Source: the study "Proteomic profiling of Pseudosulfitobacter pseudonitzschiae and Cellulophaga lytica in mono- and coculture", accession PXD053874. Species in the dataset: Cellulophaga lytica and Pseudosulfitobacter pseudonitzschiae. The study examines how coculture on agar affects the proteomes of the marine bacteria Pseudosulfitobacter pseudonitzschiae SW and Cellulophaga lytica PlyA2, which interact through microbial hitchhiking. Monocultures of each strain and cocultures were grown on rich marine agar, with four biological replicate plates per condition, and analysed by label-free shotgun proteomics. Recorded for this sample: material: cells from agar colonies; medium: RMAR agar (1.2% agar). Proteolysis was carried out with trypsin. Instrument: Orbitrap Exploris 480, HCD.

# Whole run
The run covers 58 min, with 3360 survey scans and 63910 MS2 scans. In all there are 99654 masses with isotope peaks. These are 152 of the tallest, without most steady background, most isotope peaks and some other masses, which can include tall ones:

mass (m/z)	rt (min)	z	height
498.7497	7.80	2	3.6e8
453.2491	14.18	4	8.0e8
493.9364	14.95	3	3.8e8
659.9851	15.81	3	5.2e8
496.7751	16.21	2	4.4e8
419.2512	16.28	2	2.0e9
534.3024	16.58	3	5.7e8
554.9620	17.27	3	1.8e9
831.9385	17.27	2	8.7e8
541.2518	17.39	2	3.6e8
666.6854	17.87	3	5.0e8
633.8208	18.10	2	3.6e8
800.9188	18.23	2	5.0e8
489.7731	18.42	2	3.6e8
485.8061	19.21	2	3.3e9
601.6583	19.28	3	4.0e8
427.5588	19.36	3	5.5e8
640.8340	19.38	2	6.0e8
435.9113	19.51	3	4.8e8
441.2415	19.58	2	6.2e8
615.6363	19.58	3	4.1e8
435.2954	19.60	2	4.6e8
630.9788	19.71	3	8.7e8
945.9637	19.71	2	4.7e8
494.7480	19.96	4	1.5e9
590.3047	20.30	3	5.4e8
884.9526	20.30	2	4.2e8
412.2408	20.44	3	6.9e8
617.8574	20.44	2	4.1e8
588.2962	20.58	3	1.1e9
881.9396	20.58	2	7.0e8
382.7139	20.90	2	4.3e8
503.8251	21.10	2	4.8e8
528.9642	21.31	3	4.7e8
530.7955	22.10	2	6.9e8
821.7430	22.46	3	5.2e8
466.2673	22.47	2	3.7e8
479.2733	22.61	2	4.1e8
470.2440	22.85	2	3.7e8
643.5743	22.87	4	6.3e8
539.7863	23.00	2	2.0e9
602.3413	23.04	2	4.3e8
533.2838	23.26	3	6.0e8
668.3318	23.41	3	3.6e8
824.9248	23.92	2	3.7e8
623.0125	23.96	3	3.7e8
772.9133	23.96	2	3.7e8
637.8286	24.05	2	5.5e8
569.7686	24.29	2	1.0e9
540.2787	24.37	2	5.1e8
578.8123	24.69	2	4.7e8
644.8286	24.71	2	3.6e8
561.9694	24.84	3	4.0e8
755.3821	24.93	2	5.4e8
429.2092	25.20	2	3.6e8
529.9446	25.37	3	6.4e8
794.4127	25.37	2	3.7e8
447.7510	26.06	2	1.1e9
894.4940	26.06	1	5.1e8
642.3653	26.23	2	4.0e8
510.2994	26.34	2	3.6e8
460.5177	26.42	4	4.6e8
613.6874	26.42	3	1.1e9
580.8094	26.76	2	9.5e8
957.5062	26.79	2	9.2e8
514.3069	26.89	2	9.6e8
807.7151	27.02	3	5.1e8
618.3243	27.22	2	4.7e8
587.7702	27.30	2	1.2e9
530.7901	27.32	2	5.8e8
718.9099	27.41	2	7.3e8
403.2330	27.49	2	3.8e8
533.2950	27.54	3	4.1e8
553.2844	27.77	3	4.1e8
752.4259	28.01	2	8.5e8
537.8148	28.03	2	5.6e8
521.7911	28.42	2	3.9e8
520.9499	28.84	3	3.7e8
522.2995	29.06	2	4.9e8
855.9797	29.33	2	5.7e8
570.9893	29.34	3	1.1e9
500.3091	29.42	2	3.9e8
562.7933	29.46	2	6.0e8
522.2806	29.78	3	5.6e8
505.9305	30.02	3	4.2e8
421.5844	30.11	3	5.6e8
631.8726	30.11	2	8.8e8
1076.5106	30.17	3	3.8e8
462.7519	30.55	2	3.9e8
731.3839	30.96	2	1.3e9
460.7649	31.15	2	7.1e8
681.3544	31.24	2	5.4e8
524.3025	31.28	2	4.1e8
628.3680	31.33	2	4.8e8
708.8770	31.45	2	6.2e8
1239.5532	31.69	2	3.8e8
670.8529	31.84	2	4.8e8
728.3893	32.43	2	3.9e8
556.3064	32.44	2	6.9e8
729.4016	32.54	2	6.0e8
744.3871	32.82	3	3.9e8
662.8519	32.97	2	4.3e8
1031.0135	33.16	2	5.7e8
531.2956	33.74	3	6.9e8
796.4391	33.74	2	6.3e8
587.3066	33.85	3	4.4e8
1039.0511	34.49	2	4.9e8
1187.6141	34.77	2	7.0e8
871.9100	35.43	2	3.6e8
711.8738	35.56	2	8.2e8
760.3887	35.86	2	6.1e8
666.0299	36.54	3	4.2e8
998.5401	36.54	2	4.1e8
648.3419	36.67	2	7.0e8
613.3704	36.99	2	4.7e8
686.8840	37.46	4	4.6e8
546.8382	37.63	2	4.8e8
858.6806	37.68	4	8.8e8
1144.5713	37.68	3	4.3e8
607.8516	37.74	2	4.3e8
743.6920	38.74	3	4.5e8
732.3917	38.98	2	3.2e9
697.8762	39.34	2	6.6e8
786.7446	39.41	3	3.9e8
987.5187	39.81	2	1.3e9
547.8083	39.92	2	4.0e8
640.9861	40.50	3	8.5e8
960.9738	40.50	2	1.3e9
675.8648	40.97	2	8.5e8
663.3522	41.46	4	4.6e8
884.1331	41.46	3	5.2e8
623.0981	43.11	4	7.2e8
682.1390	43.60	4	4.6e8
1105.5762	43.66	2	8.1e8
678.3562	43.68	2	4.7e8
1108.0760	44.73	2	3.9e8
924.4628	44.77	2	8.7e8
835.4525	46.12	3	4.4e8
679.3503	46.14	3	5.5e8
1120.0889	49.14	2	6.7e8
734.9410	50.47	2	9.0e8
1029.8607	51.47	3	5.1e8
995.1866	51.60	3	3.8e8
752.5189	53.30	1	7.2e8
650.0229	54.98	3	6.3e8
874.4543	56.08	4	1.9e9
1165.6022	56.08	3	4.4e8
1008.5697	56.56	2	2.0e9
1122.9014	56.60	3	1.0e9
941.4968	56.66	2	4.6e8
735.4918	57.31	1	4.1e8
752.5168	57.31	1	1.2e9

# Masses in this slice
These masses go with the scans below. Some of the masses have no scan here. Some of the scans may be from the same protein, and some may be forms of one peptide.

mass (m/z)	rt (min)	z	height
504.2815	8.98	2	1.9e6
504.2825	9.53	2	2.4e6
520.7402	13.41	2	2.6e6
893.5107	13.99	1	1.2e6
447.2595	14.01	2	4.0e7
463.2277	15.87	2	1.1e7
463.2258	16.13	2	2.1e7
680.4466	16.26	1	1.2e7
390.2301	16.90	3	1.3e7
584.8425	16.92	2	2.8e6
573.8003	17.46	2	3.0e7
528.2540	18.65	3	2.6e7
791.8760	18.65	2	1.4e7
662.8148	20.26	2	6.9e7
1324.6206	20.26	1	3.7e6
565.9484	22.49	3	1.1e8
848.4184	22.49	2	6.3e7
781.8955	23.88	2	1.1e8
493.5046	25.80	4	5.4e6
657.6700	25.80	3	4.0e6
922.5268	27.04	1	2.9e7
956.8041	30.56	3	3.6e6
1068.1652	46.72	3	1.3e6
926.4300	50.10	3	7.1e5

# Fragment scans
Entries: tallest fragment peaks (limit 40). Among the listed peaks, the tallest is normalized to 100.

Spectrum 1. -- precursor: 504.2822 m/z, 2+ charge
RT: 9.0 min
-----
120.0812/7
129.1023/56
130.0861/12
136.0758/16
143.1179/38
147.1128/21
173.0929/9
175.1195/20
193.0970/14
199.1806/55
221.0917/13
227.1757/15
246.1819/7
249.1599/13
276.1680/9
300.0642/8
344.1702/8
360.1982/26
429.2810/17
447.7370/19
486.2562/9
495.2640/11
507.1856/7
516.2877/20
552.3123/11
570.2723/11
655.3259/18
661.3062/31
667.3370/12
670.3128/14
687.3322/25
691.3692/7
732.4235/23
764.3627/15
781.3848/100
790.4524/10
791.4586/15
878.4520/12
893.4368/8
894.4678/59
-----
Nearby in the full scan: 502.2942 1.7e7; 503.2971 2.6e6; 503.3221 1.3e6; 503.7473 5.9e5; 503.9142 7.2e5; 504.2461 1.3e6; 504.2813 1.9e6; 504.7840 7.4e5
ID: ILNDNYKK, probability 99%
Ion assignments:
129.1023,y_1-H2O
130.0861,y_1-NH3
136.0758,imm. Y
147.1128,y_1
199.1806,a_2
227.1757,b_2
447.7370,y_7^2
507.1856,int NDNY
552.3123,y_4
667.3370,y_5
764.3627,y_6-NH3
781.3848,y_6
894.4678,y_7

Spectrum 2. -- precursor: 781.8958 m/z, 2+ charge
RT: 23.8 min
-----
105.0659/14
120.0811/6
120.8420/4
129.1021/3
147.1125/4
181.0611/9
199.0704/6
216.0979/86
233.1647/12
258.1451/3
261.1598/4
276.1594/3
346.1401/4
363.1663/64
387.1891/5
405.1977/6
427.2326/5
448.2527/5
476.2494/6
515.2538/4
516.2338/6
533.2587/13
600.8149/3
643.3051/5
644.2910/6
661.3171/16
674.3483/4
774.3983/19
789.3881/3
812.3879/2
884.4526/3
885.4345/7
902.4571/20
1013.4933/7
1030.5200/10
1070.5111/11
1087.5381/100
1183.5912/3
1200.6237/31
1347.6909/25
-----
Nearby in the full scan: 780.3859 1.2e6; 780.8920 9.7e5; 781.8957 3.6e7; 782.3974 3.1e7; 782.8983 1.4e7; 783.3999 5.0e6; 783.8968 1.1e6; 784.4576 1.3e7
ID: SQFIGQQLQQEEK, probability 99%
Ion assignments:
120.0811,imm. F
129.1021,y_1-H2O
147.1125,y_1
199.0704,b_2-NH3
216.0979,b_2
233.1647,int FI-CO
258.1451,y_2-H2O
261.1598,int FI
346.1401,b_3-NH3
363.1663,b_3
387.1891,y_3-H2O
405.1977,y_3
427.2326,int IGQQ
448.2527,a_4
476.2494,b_4
516.2338,y_4-NH3
533.2587,y_4
600.8149,y_10^2
643.3051,y_5-H2O
661.3171,y_5
674.3483,y_11^2
774.3983,y_6
789.3881,b_7
1070.5111,y_9-NH3
1087.5381,y_9
1183.5912,y_10-NH3
1200.6237,y_10
1347.6909,y_11

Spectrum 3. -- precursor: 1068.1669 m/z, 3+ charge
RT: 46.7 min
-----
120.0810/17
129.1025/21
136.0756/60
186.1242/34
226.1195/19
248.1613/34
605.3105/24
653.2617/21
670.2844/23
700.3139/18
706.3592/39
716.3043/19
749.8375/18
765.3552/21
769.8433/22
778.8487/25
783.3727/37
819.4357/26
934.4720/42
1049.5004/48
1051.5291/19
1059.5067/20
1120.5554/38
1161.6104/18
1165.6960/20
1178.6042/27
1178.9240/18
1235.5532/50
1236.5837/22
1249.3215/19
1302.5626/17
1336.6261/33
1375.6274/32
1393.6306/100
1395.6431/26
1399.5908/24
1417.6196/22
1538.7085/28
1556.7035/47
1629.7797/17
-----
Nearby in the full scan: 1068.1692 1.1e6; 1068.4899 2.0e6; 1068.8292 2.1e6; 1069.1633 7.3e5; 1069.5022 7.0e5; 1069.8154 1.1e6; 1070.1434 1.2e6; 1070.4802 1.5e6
ID: TNGFSYIFGGGDGGSVLYGTEADDLTDEITK isolated at M+3, probability 90%
Ion assignments:
120.0810,imm. F
129.1025,y_1-H2O
136.0756,imm. Y
248.1613,y_2
605.3105,y_5
653.2617,b_6-NH3
670.2844,b_6
706.3592,y_6
765.3552,b_7-H2O
783.3727,b_7
819.4357,y_7
934.4720,y_8
1049.5004,y_9
1120.5554,y_10
1399.5908,b_15-H2O
1417.6196,b_15
1629.7797,b_17

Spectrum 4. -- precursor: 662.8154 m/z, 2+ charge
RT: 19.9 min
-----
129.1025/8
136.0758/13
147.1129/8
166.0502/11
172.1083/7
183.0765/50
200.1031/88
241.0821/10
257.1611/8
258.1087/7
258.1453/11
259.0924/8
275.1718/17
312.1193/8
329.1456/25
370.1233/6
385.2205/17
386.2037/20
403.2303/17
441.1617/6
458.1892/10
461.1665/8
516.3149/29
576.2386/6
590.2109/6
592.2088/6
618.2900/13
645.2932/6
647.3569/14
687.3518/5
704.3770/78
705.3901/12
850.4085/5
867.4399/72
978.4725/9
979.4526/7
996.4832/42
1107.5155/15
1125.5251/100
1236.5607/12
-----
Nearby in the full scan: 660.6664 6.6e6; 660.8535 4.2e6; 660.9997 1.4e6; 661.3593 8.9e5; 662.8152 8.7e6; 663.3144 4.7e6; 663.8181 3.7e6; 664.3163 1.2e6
ID: AQEEYGMLQQK, probability 99%
Ion assignments:
129.1025,y_1-H2O
136.0758,imm. Y
147.1129,y_1
172.1083,a_2
183.0765,b_2-NH3
200.1031,b_2
241.0821,int EE-H2O
257.1611,y_2-H2O
258.1087,int QE
258.1453,y_2-NH3
259.0924,int EE
275.1718,y_2
312.1193,b_3-NH3
329.1456,b_3
385.2205,y_3-H2O
386.2037,y_3-NH3
403.2303,y_3
441.1617,b_4-NH3
458.1892,b_4
516.3149,y_4
618.2900,y_10-H2O^2
647.3569,y_5
687.3518,y_6-NH3
704.3770,y_6
850.4085,y_7-NH3
867.4399,y_7
978.4725,y_8-H2O
979.4526,y_8-NH3
996.4832,y_8
1107.5155,y_9-H2O
1125.5251,y_9
1236.5607,y_10-NH3

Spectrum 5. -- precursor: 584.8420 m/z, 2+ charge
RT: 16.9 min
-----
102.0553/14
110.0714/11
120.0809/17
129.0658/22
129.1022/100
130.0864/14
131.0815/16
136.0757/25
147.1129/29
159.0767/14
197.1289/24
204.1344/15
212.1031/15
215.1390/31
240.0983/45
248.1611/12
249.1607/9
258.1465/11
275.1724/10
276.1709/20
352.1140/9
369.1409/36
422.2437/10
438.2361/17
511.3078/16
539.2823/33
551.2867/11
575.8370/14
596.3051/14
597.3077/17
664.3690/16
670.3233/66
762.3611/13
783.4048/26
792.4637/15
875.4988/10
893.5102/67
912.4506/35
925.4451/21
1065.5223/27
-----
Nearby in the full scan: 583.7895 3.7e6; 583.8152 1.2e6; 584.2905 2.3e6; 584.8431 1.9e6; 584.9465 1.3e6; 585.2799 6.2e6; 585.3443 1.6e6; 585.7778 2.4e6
ID: FKTKIEAFGK, probability 95%
Ion assignments:
102.0553,imm. E
120.0809,imm. F
129.1022,y_1-H2O
130.0864,y_1-NH3
147.1129,y_1
204.1344,y_2
276.1709,b_2
422.2437,y_4
511.3078,y_9^2
551.2867,y_5
575.8370,precursor-H2O^2
664.3690,y_6
792.4637,y_7
875.4988,y_8-H2O
893.5102,y_8
Likely co-fragmented peptide: EQEIMTYQK (2+), giving y_2 275.1724, y_3 438.2361, y_4 539.2823, y_5 670.3233, y_6 783.4048, y_7 912.4506

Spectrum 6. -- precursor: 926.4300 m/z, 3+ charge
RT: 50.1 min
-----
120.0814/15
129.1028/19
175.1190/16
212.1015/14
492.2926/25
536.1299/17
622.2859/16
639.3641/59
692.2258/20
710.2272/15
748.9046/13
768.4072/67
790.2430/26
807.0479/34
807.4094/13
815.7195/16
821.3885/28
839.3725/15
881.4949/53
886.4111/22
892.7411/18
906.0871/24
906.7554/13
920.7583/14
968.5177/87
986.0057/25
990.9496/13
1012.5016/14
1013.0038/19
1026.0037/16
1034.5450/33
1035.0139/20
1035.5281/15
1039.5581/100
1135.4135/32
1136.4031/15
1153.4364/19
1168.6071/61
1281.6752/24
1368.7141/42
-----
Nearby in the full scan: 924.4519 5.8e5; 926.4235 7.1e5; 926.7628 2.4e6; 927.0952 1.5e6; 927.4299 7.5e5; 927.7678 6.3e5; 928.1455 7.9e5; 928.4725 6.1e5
ID: none found

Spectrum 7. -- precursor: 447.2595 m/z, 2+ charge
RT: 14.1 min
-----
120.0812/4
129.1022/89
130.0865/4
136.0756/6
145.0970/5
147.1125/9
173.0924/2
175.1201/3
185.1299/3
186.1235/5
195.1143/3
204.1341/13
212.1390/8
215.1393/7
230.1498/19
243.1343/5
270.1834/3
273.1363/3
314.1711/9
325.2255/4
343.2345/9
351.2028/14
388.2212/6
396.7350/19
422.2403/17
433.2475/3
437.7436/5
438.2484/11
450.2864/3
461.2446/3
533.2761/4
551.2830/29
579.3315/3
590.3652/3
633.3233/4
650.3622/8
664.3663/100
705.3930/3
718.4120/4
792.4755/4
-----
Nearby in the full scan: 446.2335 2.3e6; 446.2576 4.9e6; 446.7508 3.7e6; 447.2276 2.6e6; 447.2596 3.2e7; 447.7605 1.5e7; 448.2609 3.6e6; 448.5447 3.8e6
Compared with scan 5, this peptide measures about 275.16 Da lighter. Recurring here: scan 5's y_1, y_2, y_4, y_5 and y_6.
ID: TKIEAFGK, probability 99%
Ion assignments:
120.0812,imm. F
129.1022,y_1-H2O
130.0865,y_1-NH3
147.1125,y_1
186.1235,y_2-H2O
204.1341,y_2
212.1390,b_2-H2O
215.1393,int IE-CO
230.1498,b_2
243.1343,int IE
314.1711,int IEA
325.2255,b_3-H2O
343.2345,b_3
351.2028,y_3
388.2212,y_7-NH3^2
396.7350,y_7^2
422.2403,y_4
438.2484,precursor-H2O^2
533.2761,y_5-H2O
551.2830,y_5
664.3663,y_6

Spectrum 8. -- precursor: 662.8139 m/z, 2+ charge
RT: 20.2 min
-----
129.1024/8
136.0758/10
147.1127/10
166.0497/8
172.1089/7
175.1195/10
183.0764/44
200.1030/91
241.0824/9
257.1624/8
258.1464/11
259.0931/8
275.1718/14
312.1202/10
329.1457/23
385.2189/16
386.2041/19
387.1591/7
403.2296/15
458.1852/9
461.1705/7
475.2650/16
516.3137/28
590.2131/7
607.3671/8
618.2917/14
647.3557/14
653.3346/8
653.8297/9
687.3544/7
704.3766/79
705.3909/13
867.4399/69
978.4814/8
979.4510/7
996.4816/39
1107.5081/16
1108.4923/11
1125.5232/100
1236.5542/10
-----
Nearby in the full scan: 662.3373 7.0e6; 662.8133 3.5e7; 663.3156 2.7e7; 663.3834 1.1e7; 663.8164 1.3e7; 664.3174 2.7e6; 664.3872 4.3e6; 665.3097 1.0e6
Same precursor as scan 4 and at about the same time. Shared peaks include scan 4's y_2, y_3, y_4, y_5, y_6, y_7, y_8 and y_9.
ID: AQEEYGMLQQK, probability 99%
Ion assignments:
129.1024,y_1-H2O
136.0758,imm. Y
147.1127,y_1
172.1089,a_2
183.0764,b_2-NH3
200.1030,b_2
241.0824,int EE-H2O
257.1624,y_2-H2O
258.1464,y_2-NH3
259.0931,int EE
275.1718,y_2
312.1202,b_3-NH3
329.1457,b_3
385.2189,y_3-H2O
386.2041,y_3-NH3
403.2296,y_3
458.1852,b_4
516.3137,y_4
618.2917,y_10-H2O^2
647.3557,y_5
687.3544,y_6-NH3
704.3766,y_6
867.4399,y_7
979.4510,y_8-NH3
996.4816,y_8
1107.5081,y_9-H2O
1108.4923,y_9-NH3
1125.5232,y_9
1236.5542,y_10-NH3

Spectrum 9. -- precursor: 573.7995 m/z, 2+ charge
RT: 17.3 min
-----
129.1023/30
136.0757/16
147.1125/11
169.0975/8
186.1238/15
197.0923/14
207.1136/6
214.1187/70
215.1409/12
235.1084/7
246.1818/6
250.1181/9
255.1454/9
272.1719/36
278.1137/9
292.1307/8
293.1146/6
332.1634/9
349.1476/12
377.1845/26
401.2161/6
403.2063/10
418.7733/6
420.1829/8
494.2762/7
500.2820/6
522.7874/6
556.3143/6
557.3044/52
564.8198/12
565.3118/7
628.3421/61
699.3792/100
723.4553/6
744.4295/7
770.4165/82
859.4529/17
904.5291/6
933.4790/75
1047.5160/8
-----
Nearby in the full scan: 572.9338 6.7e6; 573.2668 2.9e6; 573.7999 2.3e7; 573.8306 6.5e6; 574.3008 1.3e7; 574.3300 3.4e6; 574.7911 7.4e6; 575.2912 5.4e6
ID: unidentified

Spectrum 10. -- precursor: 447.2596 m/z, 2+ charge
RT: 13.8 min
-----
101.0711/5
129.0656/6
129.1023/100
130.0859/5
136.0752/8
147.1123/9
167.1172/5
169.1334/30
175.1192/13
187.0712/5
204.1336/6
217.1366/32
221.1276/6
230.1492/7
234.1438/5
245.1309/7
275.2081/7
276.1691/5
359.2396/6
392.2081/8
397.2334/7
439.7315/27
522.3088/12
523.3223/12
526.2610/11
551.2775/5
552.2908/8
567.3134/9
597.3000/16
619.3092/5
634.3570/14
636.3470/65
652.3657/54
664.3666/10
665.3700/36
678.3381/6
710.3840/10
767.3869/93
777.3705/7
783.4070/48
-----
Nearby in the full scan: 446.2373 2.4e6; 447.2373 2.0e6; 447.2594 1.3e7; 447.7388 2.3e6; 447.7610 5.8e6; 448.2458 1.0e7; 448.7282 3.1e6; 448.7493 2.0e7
The same precursor as scan 7 and at about the same time. Shared peaks include that scan's b_2, y_1, y_2, y_5 and y_6.
ID: TKIEAFGK, probability 90%
Ion assignments:
129.1023,y_1-H2O
130.0859,y_1-NH3
147.1123,y_1
204.1336,y_2
230.1492,b_2
551.2775,y_5
664.3666,y_6

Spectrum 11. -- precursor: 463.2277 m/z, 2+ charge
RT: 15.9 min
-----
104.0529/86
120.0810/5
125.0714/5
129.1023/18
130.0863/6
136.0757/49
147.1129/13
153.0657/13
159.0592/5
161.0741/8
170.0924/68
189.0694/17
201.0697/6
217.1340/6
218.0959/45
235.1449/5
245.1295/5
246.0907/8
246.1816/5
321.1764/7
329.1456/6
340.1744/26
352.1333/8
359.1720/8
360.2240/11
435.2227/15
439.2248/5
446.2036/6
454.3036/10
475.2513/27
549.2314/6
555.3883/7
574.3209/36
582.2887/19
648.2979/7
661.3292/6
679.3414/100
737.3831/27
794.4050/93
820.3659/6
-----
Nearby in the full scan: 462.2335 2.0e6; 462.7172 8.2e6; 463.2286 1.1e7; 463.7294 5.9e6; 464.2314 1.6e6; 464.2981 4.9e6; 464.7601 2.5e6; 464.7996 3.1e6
ID: MGYVDNVK, probability 99%
Ion assignments:
104.0529,imm. M
129.1023,y_1-H2O
130.0863,y_1-NH3
136.0757,imm. Y
147.1129,y_1
161.0741,a_2
189.0694,b_2
246.1816,y_2
329.1456,int VDN
352.1333,b_3
360.2240,y_3
475.2513,y_4
574.3209,y_5
737.3831,y_6
794.4050,y_7

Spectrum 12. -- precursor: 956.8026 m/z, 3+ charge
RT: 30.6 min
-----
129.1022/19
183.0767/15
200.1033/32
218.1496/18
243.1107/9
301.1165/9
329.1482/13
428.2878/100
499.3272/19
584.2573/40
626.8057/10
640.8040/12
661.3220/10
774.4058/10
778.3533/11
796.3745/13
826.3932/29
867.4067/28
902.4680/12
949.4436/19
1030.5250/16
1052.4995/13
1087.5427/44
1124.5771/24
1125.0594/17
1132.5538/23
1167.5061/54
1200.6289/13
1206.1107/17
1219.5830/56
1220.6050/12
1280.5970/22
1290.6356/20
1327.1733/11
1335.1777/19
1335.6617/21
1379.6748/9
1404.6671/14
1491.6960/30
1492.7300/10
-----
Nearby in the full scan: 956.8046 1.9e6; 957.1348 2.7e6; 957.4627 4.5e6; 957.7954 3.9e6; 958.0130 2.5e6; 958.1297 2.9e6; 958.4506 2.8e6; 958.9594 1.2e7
Compared with scan 2, this peptide measures about 1305.61 Da heavier. Shared peaks include that scan's y_5, y_6, y_9 and y_10.
ID: AQEEYGMLQQKSQFIGQQLQQEEK, probability 90%
Ion assignments:
129.1022,y_1-H2O
183.0767,b_2-NH3
200.1033,b_2
329.1482,b_3
661.3220,y_5
774.4058,y_6
902.4680,y_7
1030.5250,y_8
1087.5427,y_9
1124.5771,y_19^2
1200.6289,y_10
1206.1107,y_20^2

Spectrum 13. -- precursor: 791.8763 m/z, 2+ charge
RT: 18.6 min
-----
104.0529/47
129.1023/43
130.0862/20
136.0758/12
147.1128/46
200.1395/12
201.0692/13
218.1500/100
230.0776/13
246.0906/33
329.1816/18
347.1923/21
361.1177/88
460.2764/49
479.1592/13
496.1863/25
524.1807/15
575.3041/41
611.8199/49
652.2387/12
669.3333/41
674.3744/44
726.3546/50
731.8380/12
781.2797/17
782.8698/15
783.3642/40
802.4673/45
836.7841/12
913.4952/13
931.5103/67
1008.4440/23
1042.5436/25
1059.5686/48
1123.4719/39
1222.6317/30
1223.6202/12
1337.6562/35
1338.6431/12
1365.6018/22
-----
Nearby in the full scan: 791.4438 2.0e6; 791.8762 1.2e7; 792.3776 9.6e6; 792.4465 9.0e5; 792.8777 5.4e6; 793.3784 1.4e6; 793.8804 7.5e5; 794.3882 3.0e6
ID: MNDYQEKVDLEAK, probability 99%
Ion assignments:
104.0529,imm. M
129.1023,y_1-H2O
130.0862,y_1-NH3
136.0758,imm. Y
147.1128,y_1
200.1395,y_2-H2O
218.1500,y_2
230.0776,int ND
246.0906,b_2
329.1816,y_3-H2O
347.1923,y_3
361.1177,b_3
460.2764,y_4
496.1863,a_4
524.1807,b_4
575.3041,y_5
611.8199,y_10^2
652.2387,b_5
669.3333,y_11^2
674.3744,y_6
726.3546,y_12^2
781.2797,b_6
782.8698,precursor-H2O^2
783.3642,precursor-NH3^2
802.4673,y_7
913.4952,y_8-H2O
931.5103,y_8
1008.4440,b_8
1042.5436,y_9-NH3
1059.5686,y_9
1123.4719,b_9
1222.6317,y_10
1337.6562,y_11
1365.6018,b_11

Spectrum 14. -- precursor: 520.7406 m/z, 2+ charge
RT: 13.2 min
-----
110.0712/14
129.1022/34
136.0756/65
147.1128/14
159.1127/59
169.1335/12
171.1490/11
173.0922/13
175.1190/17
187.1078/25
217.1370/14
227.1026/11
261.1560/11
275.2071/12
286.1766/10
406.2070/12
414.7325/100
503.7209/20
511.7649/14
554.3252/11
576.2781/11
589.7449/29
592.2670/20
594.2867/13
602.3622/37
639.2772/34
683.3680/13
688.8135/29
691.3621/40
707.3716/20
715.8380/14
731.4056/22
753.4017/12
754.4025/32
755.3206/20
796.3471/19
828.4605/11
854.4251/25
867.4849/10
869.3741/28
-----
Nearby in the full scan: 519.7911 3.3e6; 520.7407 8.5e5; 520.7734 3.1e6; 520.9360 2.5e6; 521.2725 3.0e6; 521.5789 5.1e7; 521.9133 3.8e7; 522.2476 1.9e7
ID: LMNDYQEK, probability 45%
Ion assignments:
129.1022,y_1-H2O
136.0756,imm. Y
147.1128,y_1
217.1370,a_2
796.3471,y_6
Likely co-fragmented peptide: KYNTSLYSDDVKK (3+), giving y_2 275.2071, b_3 406.2070, b_5 594.2867, y_6 691.3621, b_6 707.3716, y_7 854.4251

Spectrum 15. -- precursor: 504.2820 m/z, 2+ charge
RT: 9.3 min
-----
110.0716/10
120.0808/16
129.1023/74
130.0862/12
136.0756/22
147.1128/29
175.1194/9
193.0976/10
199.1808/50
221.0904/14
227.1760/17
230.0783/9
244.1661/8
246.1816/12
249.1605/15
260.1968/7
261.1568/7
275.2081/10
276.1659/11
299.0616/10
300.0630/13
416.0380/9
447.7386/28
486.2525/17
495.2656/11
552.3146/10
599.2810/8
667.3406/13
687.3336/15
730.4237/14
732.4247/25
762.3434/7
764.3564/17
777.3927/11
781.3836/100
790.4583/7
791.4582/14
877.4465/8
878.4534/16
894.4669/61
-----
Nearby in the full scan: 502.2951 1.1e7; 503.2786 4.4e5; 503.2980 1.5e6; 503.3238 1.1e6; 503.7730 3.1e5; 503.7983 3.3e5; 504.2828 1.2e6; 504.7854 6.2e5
The same precursor as scan 1 and at about the same time. Shared peaks include scan 1's b_2, y_1, y_4, y_5, y_6, y_7 and y_7^2.
ID: ILNDNYKK, probability 99%
Ion assignments:
129.1023,y_1-H2O
130.0862,y_1-NH3
136.0756,imm. Y
147.1128,y_1
199.1808,a_2
227.1760,b_2
230.0783,int ND
275.2081,y_2
447.7386,y_7^2
552.3146,y_4
667.3406,y_5
764.3564,y_6-NH3
781.3836,y_6
877.4465,y_7-NH3
894.4669,y_7

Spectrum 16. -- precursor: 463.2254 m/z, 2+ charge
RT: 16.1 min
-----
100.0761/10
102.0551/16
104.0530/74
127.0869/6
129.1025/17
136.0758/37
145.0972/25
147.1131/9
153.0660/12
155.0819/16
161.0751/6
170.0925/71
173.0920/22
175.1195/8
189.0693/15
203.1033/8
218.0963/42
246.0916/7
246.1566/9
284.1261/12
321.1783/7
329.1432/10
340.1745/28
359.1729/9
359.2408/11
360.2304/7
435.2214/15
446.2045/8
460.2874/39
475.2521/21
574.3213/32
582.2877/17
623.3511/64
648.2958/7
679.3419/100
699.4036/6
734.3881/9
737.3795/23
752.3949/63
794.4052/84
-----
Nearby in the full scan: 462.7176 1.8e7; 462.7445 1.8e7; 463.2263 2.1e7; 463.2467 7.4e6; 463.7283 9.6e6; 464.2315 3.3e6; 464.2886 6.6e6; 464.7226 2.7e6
The same precursor as scan 11 and at about the same time. The peaks in common include scan 11's b_2, y_1, y_4, y_5, y_6 and y_7.
ID: MGYVDNVK, probability 99%
Ion assignments:
104.0530,imm. M
129.1025,y_1-H2O
136.0758,imm. Y
147.1131,y_1
161.0751,a_2
189.0693,b_2
475.2521,y_4
574.3213,y_5
737.3795,y_6
794.4052,y_7
Likely co-fragmented peptide: ATEYTLAR (2+), giving b_2 173.0920, y_1 175.1195, y_2 246.1566, y_3 359.2408, y_4 460.2874, y_5 623.3511, y_6 752.3949

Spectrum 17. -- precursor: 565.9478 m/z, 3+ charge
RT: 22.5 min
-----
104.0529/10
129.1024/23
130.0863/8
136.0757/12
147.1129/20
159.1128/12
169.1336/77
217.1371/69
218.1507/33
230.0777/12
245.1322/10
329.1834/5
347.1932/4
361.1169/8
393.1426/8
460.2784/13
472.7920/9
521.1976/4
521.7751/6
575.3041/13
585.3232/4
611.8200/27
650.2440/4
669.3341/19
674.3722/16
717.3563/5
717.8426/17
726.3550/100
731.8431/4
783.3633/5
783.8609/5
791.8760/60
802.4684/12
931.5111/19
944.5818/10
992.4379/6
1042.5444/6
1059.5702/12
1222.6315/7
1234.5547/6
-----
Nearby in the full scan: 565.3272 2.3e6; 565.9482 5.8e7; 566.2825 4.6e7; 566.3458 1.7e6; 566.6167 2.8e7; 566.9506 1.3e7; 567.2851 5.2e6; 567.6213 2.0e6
Relative to scan 13, the neutral mass is about 113.08 Da heavier. The peaks in common include scan 13's y_6, y_7, y_8, y_9, y_10, y_10^2, y_11^2 and y_12^2.
ID: LMNDYQEKVDLEAK, probability 99%
Ion assignments:
104.0529,imm. M
129.1024,y_1-H2O
130.0863,y_1-NH3
136.0757,imm. Y
147.1129,y_1
217.1371,a_2
218.1507,y_2
230.0777,int ND
245.1322,b_2
329.1834,y_3-H2O
347.1932,y_3
361.1169,int MND
393.1426,int NDY
460.2784,y_4
521.1976,int NDYQ
521.7751,y_9-NH3^2
575.3041,y_5
611.8200,y_10^2
669.3341,y_11^2
674.3722,y_6
717.3563,y_12-H2O^2
717.8426,y_12-NH3^2
726.3550,y_12^2
783.3633,y_13-NH3^2
783.8609,y_13-NH3^2 isotope
791.8760,y_13^2
802.4684,y_7
931.5111,y_8
1042.5444,y_9-NH3
1059.5702,y_9
1222.6315,y_10

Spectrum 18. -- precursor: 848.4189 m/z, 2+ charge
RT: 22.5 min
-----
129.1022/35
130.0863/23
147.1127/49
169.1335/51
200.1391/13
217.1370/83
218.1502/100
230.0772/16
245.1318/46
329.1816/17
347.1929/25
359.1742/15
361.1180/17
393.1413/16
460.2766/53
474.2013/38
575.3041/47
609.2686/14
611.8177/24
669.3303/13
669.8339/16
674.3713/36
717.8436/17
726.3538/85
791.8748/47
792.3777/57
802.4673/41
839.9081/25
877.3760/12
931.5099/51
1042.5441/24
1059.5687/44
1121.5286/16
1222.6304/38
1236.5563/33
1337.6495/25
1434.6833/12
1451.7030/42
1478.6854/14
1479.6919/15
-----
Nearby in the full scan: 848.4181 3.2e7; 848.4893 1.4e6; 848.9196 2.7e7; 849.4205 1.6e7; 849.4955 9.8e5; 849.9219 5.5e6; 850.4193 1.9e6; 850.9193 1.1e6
Same neutral mass as scan 17, at another charge and at about the same time. The peaks in common include scan 17's y_7, y_8, y_9, y_10, y_10^2, y_11^2, y_12^2 and y_13^2.
ID: LMNDYQEKVDLEAK, probability 99%
Ion assignments:
129.1022,y_1-H2O
130.0863,y_1-NH3
147.1127,y_1
200.1391,y_2-H2O
217.1370,a_2
218.1502,y_2
230.0772,int ND
245.1318,b_2
329.1816,y_3-H2O
347.1929,y_3
359.1742,b_3
361.1180,int MND
393.1413,int NDY
460.2766,y_4
474.2013,b_4
575.3041,y_5
611.8177,y_10^2
669.3303,y_11^2
669.8339,y_11^2 isotope
674.3713,y_6
717.8436,y_12-NH3^2
726.3538,y_12^2
791.8748,y_13^2
792.3777,y_13^2 isotope
802.4673,y_7
839.9081,precursor-NH3^2
931.5099,y_8
1042.5441,y_9-NH3
1059.5687,y_9
1121.5286,b_9
1222.6304,y_10
1236.5563,b_10
1337.6495,y_11
1434.6833,y_12-NH3
1451.7030,y_12
1478.6854,b_12
1479.6919,b_12 isotope

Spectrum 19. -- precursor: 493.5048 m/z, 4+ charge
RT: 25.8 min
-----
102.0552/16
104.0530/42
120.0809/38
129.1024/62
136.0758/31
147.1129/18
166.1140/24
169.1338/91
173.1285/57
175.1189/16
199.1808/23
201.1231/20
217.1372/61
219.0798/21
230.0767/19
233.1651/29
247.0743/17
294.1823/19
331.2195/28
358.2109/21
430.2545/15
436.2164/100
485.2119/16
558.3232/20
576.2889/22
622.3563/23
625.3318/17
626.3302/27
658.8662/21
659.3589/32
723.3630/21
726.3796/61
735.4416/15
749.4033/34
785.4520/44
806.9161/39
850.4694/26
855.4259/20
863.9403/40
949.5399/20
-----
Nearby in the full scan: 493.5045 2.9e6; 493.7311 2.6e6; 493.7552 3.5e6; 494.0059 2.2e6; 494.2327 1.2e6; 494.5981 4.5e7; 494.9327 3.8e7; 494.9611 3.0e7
Compared with scan 18, this peptide measures about 275.17 Da heavier. Recurring here: that scan's y_1. Moved by the same mass, divided by the ion's charge: that scan's y_3 to 622.3563 (y_5 here), y_4 to 735.4416 (y_6 here), y_5 to 850.4694 (y_7 here), y_6 to 949.5399 (y_8 here), y_10^2 to 749.4033 (y_12^2 here).
ID: LMNDYQEKVDLEAKFK, probability 99%
Ion assignments:
102.0552,imm. E
104.0530,imm. M
120.0809,imm. F
129.1024,y_1-H2O
136.0758,imm. Y
147.1129,y_1
217.1372,a_2
294.1823,y_2
576.2889,y_14^3
622.3563,y_5
658.8662,y_11-H2O^2
659.3589,y_11-NH3^2
735.4416,y_6
749.4033,y_12^2
806.9161,y_13^2
850.4694,y_7
855.4259,y_14-NH3^2
863.9403,y_14^2
949.5399,y_8

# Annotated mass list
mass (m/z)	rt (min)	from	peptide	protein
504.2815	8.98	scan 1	ILNDNYKK	Outer membrane chaperone Skp (OmpH) (F0RHB7)
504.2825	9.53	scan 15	ILNDNYKK	Outer membrane chaperone Skp (OmpH) (F0RHB7)
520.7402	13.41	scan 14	LMNDYQEK (only a guess)	Outer membrane chaperone Skp (OmpH) (F0RHB7), if the peptide is right
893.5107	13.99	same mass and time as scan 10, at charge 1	TKIEAFGK	Outer membrane chaperone Skp (OmpH) (F0RHB7)
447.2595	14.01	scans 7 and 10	TKIEAFGK	Outer membrane chaperone Skp (OmpH) (F0RHB7)
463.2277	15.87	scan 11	MGYVDNVK	Outer membrane chaperone Skp (OmpH) (F0RHB7)
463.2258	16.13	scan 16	MGYVDNVK	Outer membrane chaperone Skp (OmpH) (F0RHB7)
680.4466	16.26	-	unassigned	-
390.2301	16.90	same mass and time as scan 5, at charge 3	FKTKIEAFGK	Outer membrane chaperone Skp (OmpH) (F0RHB7)
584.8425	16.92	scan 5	FKTKIEAFGK	Outer membrane chaperone Skp (OmpH) (F0RHB7)
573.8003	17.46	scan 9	unassigned	-
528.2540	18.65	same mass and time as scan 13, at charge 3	MNDYQEKVDLEAK	Outer membrane chaperone Skp (OmpH) (F0RHB7)
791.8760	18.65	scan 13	MNDYQEKVDLEAK	Outer membrane chaperone Skp (OmpH) (F0RHB7)
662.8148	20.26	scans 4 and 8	AQEEYGMLQQK	Outer membrane chaperone Skp (OmpH) (F0RHB7)
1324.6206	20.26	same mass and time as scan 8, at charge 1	AQEEYGMLQQK	Outer membrane chaperone Skp (OmpH) (F0RHB7)
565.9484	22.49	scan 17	LMNDYQEKVDLEAK	Outer membrane chaperone Skp (OmpH) (F0RHB7)
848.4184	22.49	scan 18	LMNDYQEKVDLEAK	Outer membrane chaperone Skp (OmpH) (F0RHB7)
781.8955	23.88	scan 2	SQFIGQQLQQEEK	Outer membrane chaperone Skp (OmpH) (F0RHB7)
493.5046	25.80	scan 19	LMNDYQEKVDLEAKFK	Outer membrane chaperone Skp (OmpH) (F0RHB7)
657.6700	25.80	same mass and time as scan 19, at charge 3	LMNDYQEKVDLEAKFK	Outer membrane chaperone Skp (OmpH) (F0RHB7)
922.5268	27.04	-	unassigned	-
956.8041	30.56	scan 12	AQEEYGMLQQKSQFIGQQLQQEEK	Outer membrane chaperone Skp (OmpH) (F0RHB7)
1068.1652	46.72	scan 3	TNGFSYIFGGGDGGSVLYGTEADDLTDEITK isolated at M+3	Outer membrane chaperone Skp (OmpH) (F0RHB7)
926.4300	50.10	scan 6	unassigned	-

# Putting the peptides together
- Scans 1, 2, 3, 4, 5, 7, 8, 10, 11, 12, 13, 15, 16, 17, 18 and 19: 11 peptides of Outer membrane chaperone Skp (OmpH) (Celly_1331, F0RHB7). These scans cover residues 21-52, 80-103 and 130-168 of its 168 residues. Scan 14 may belong here too.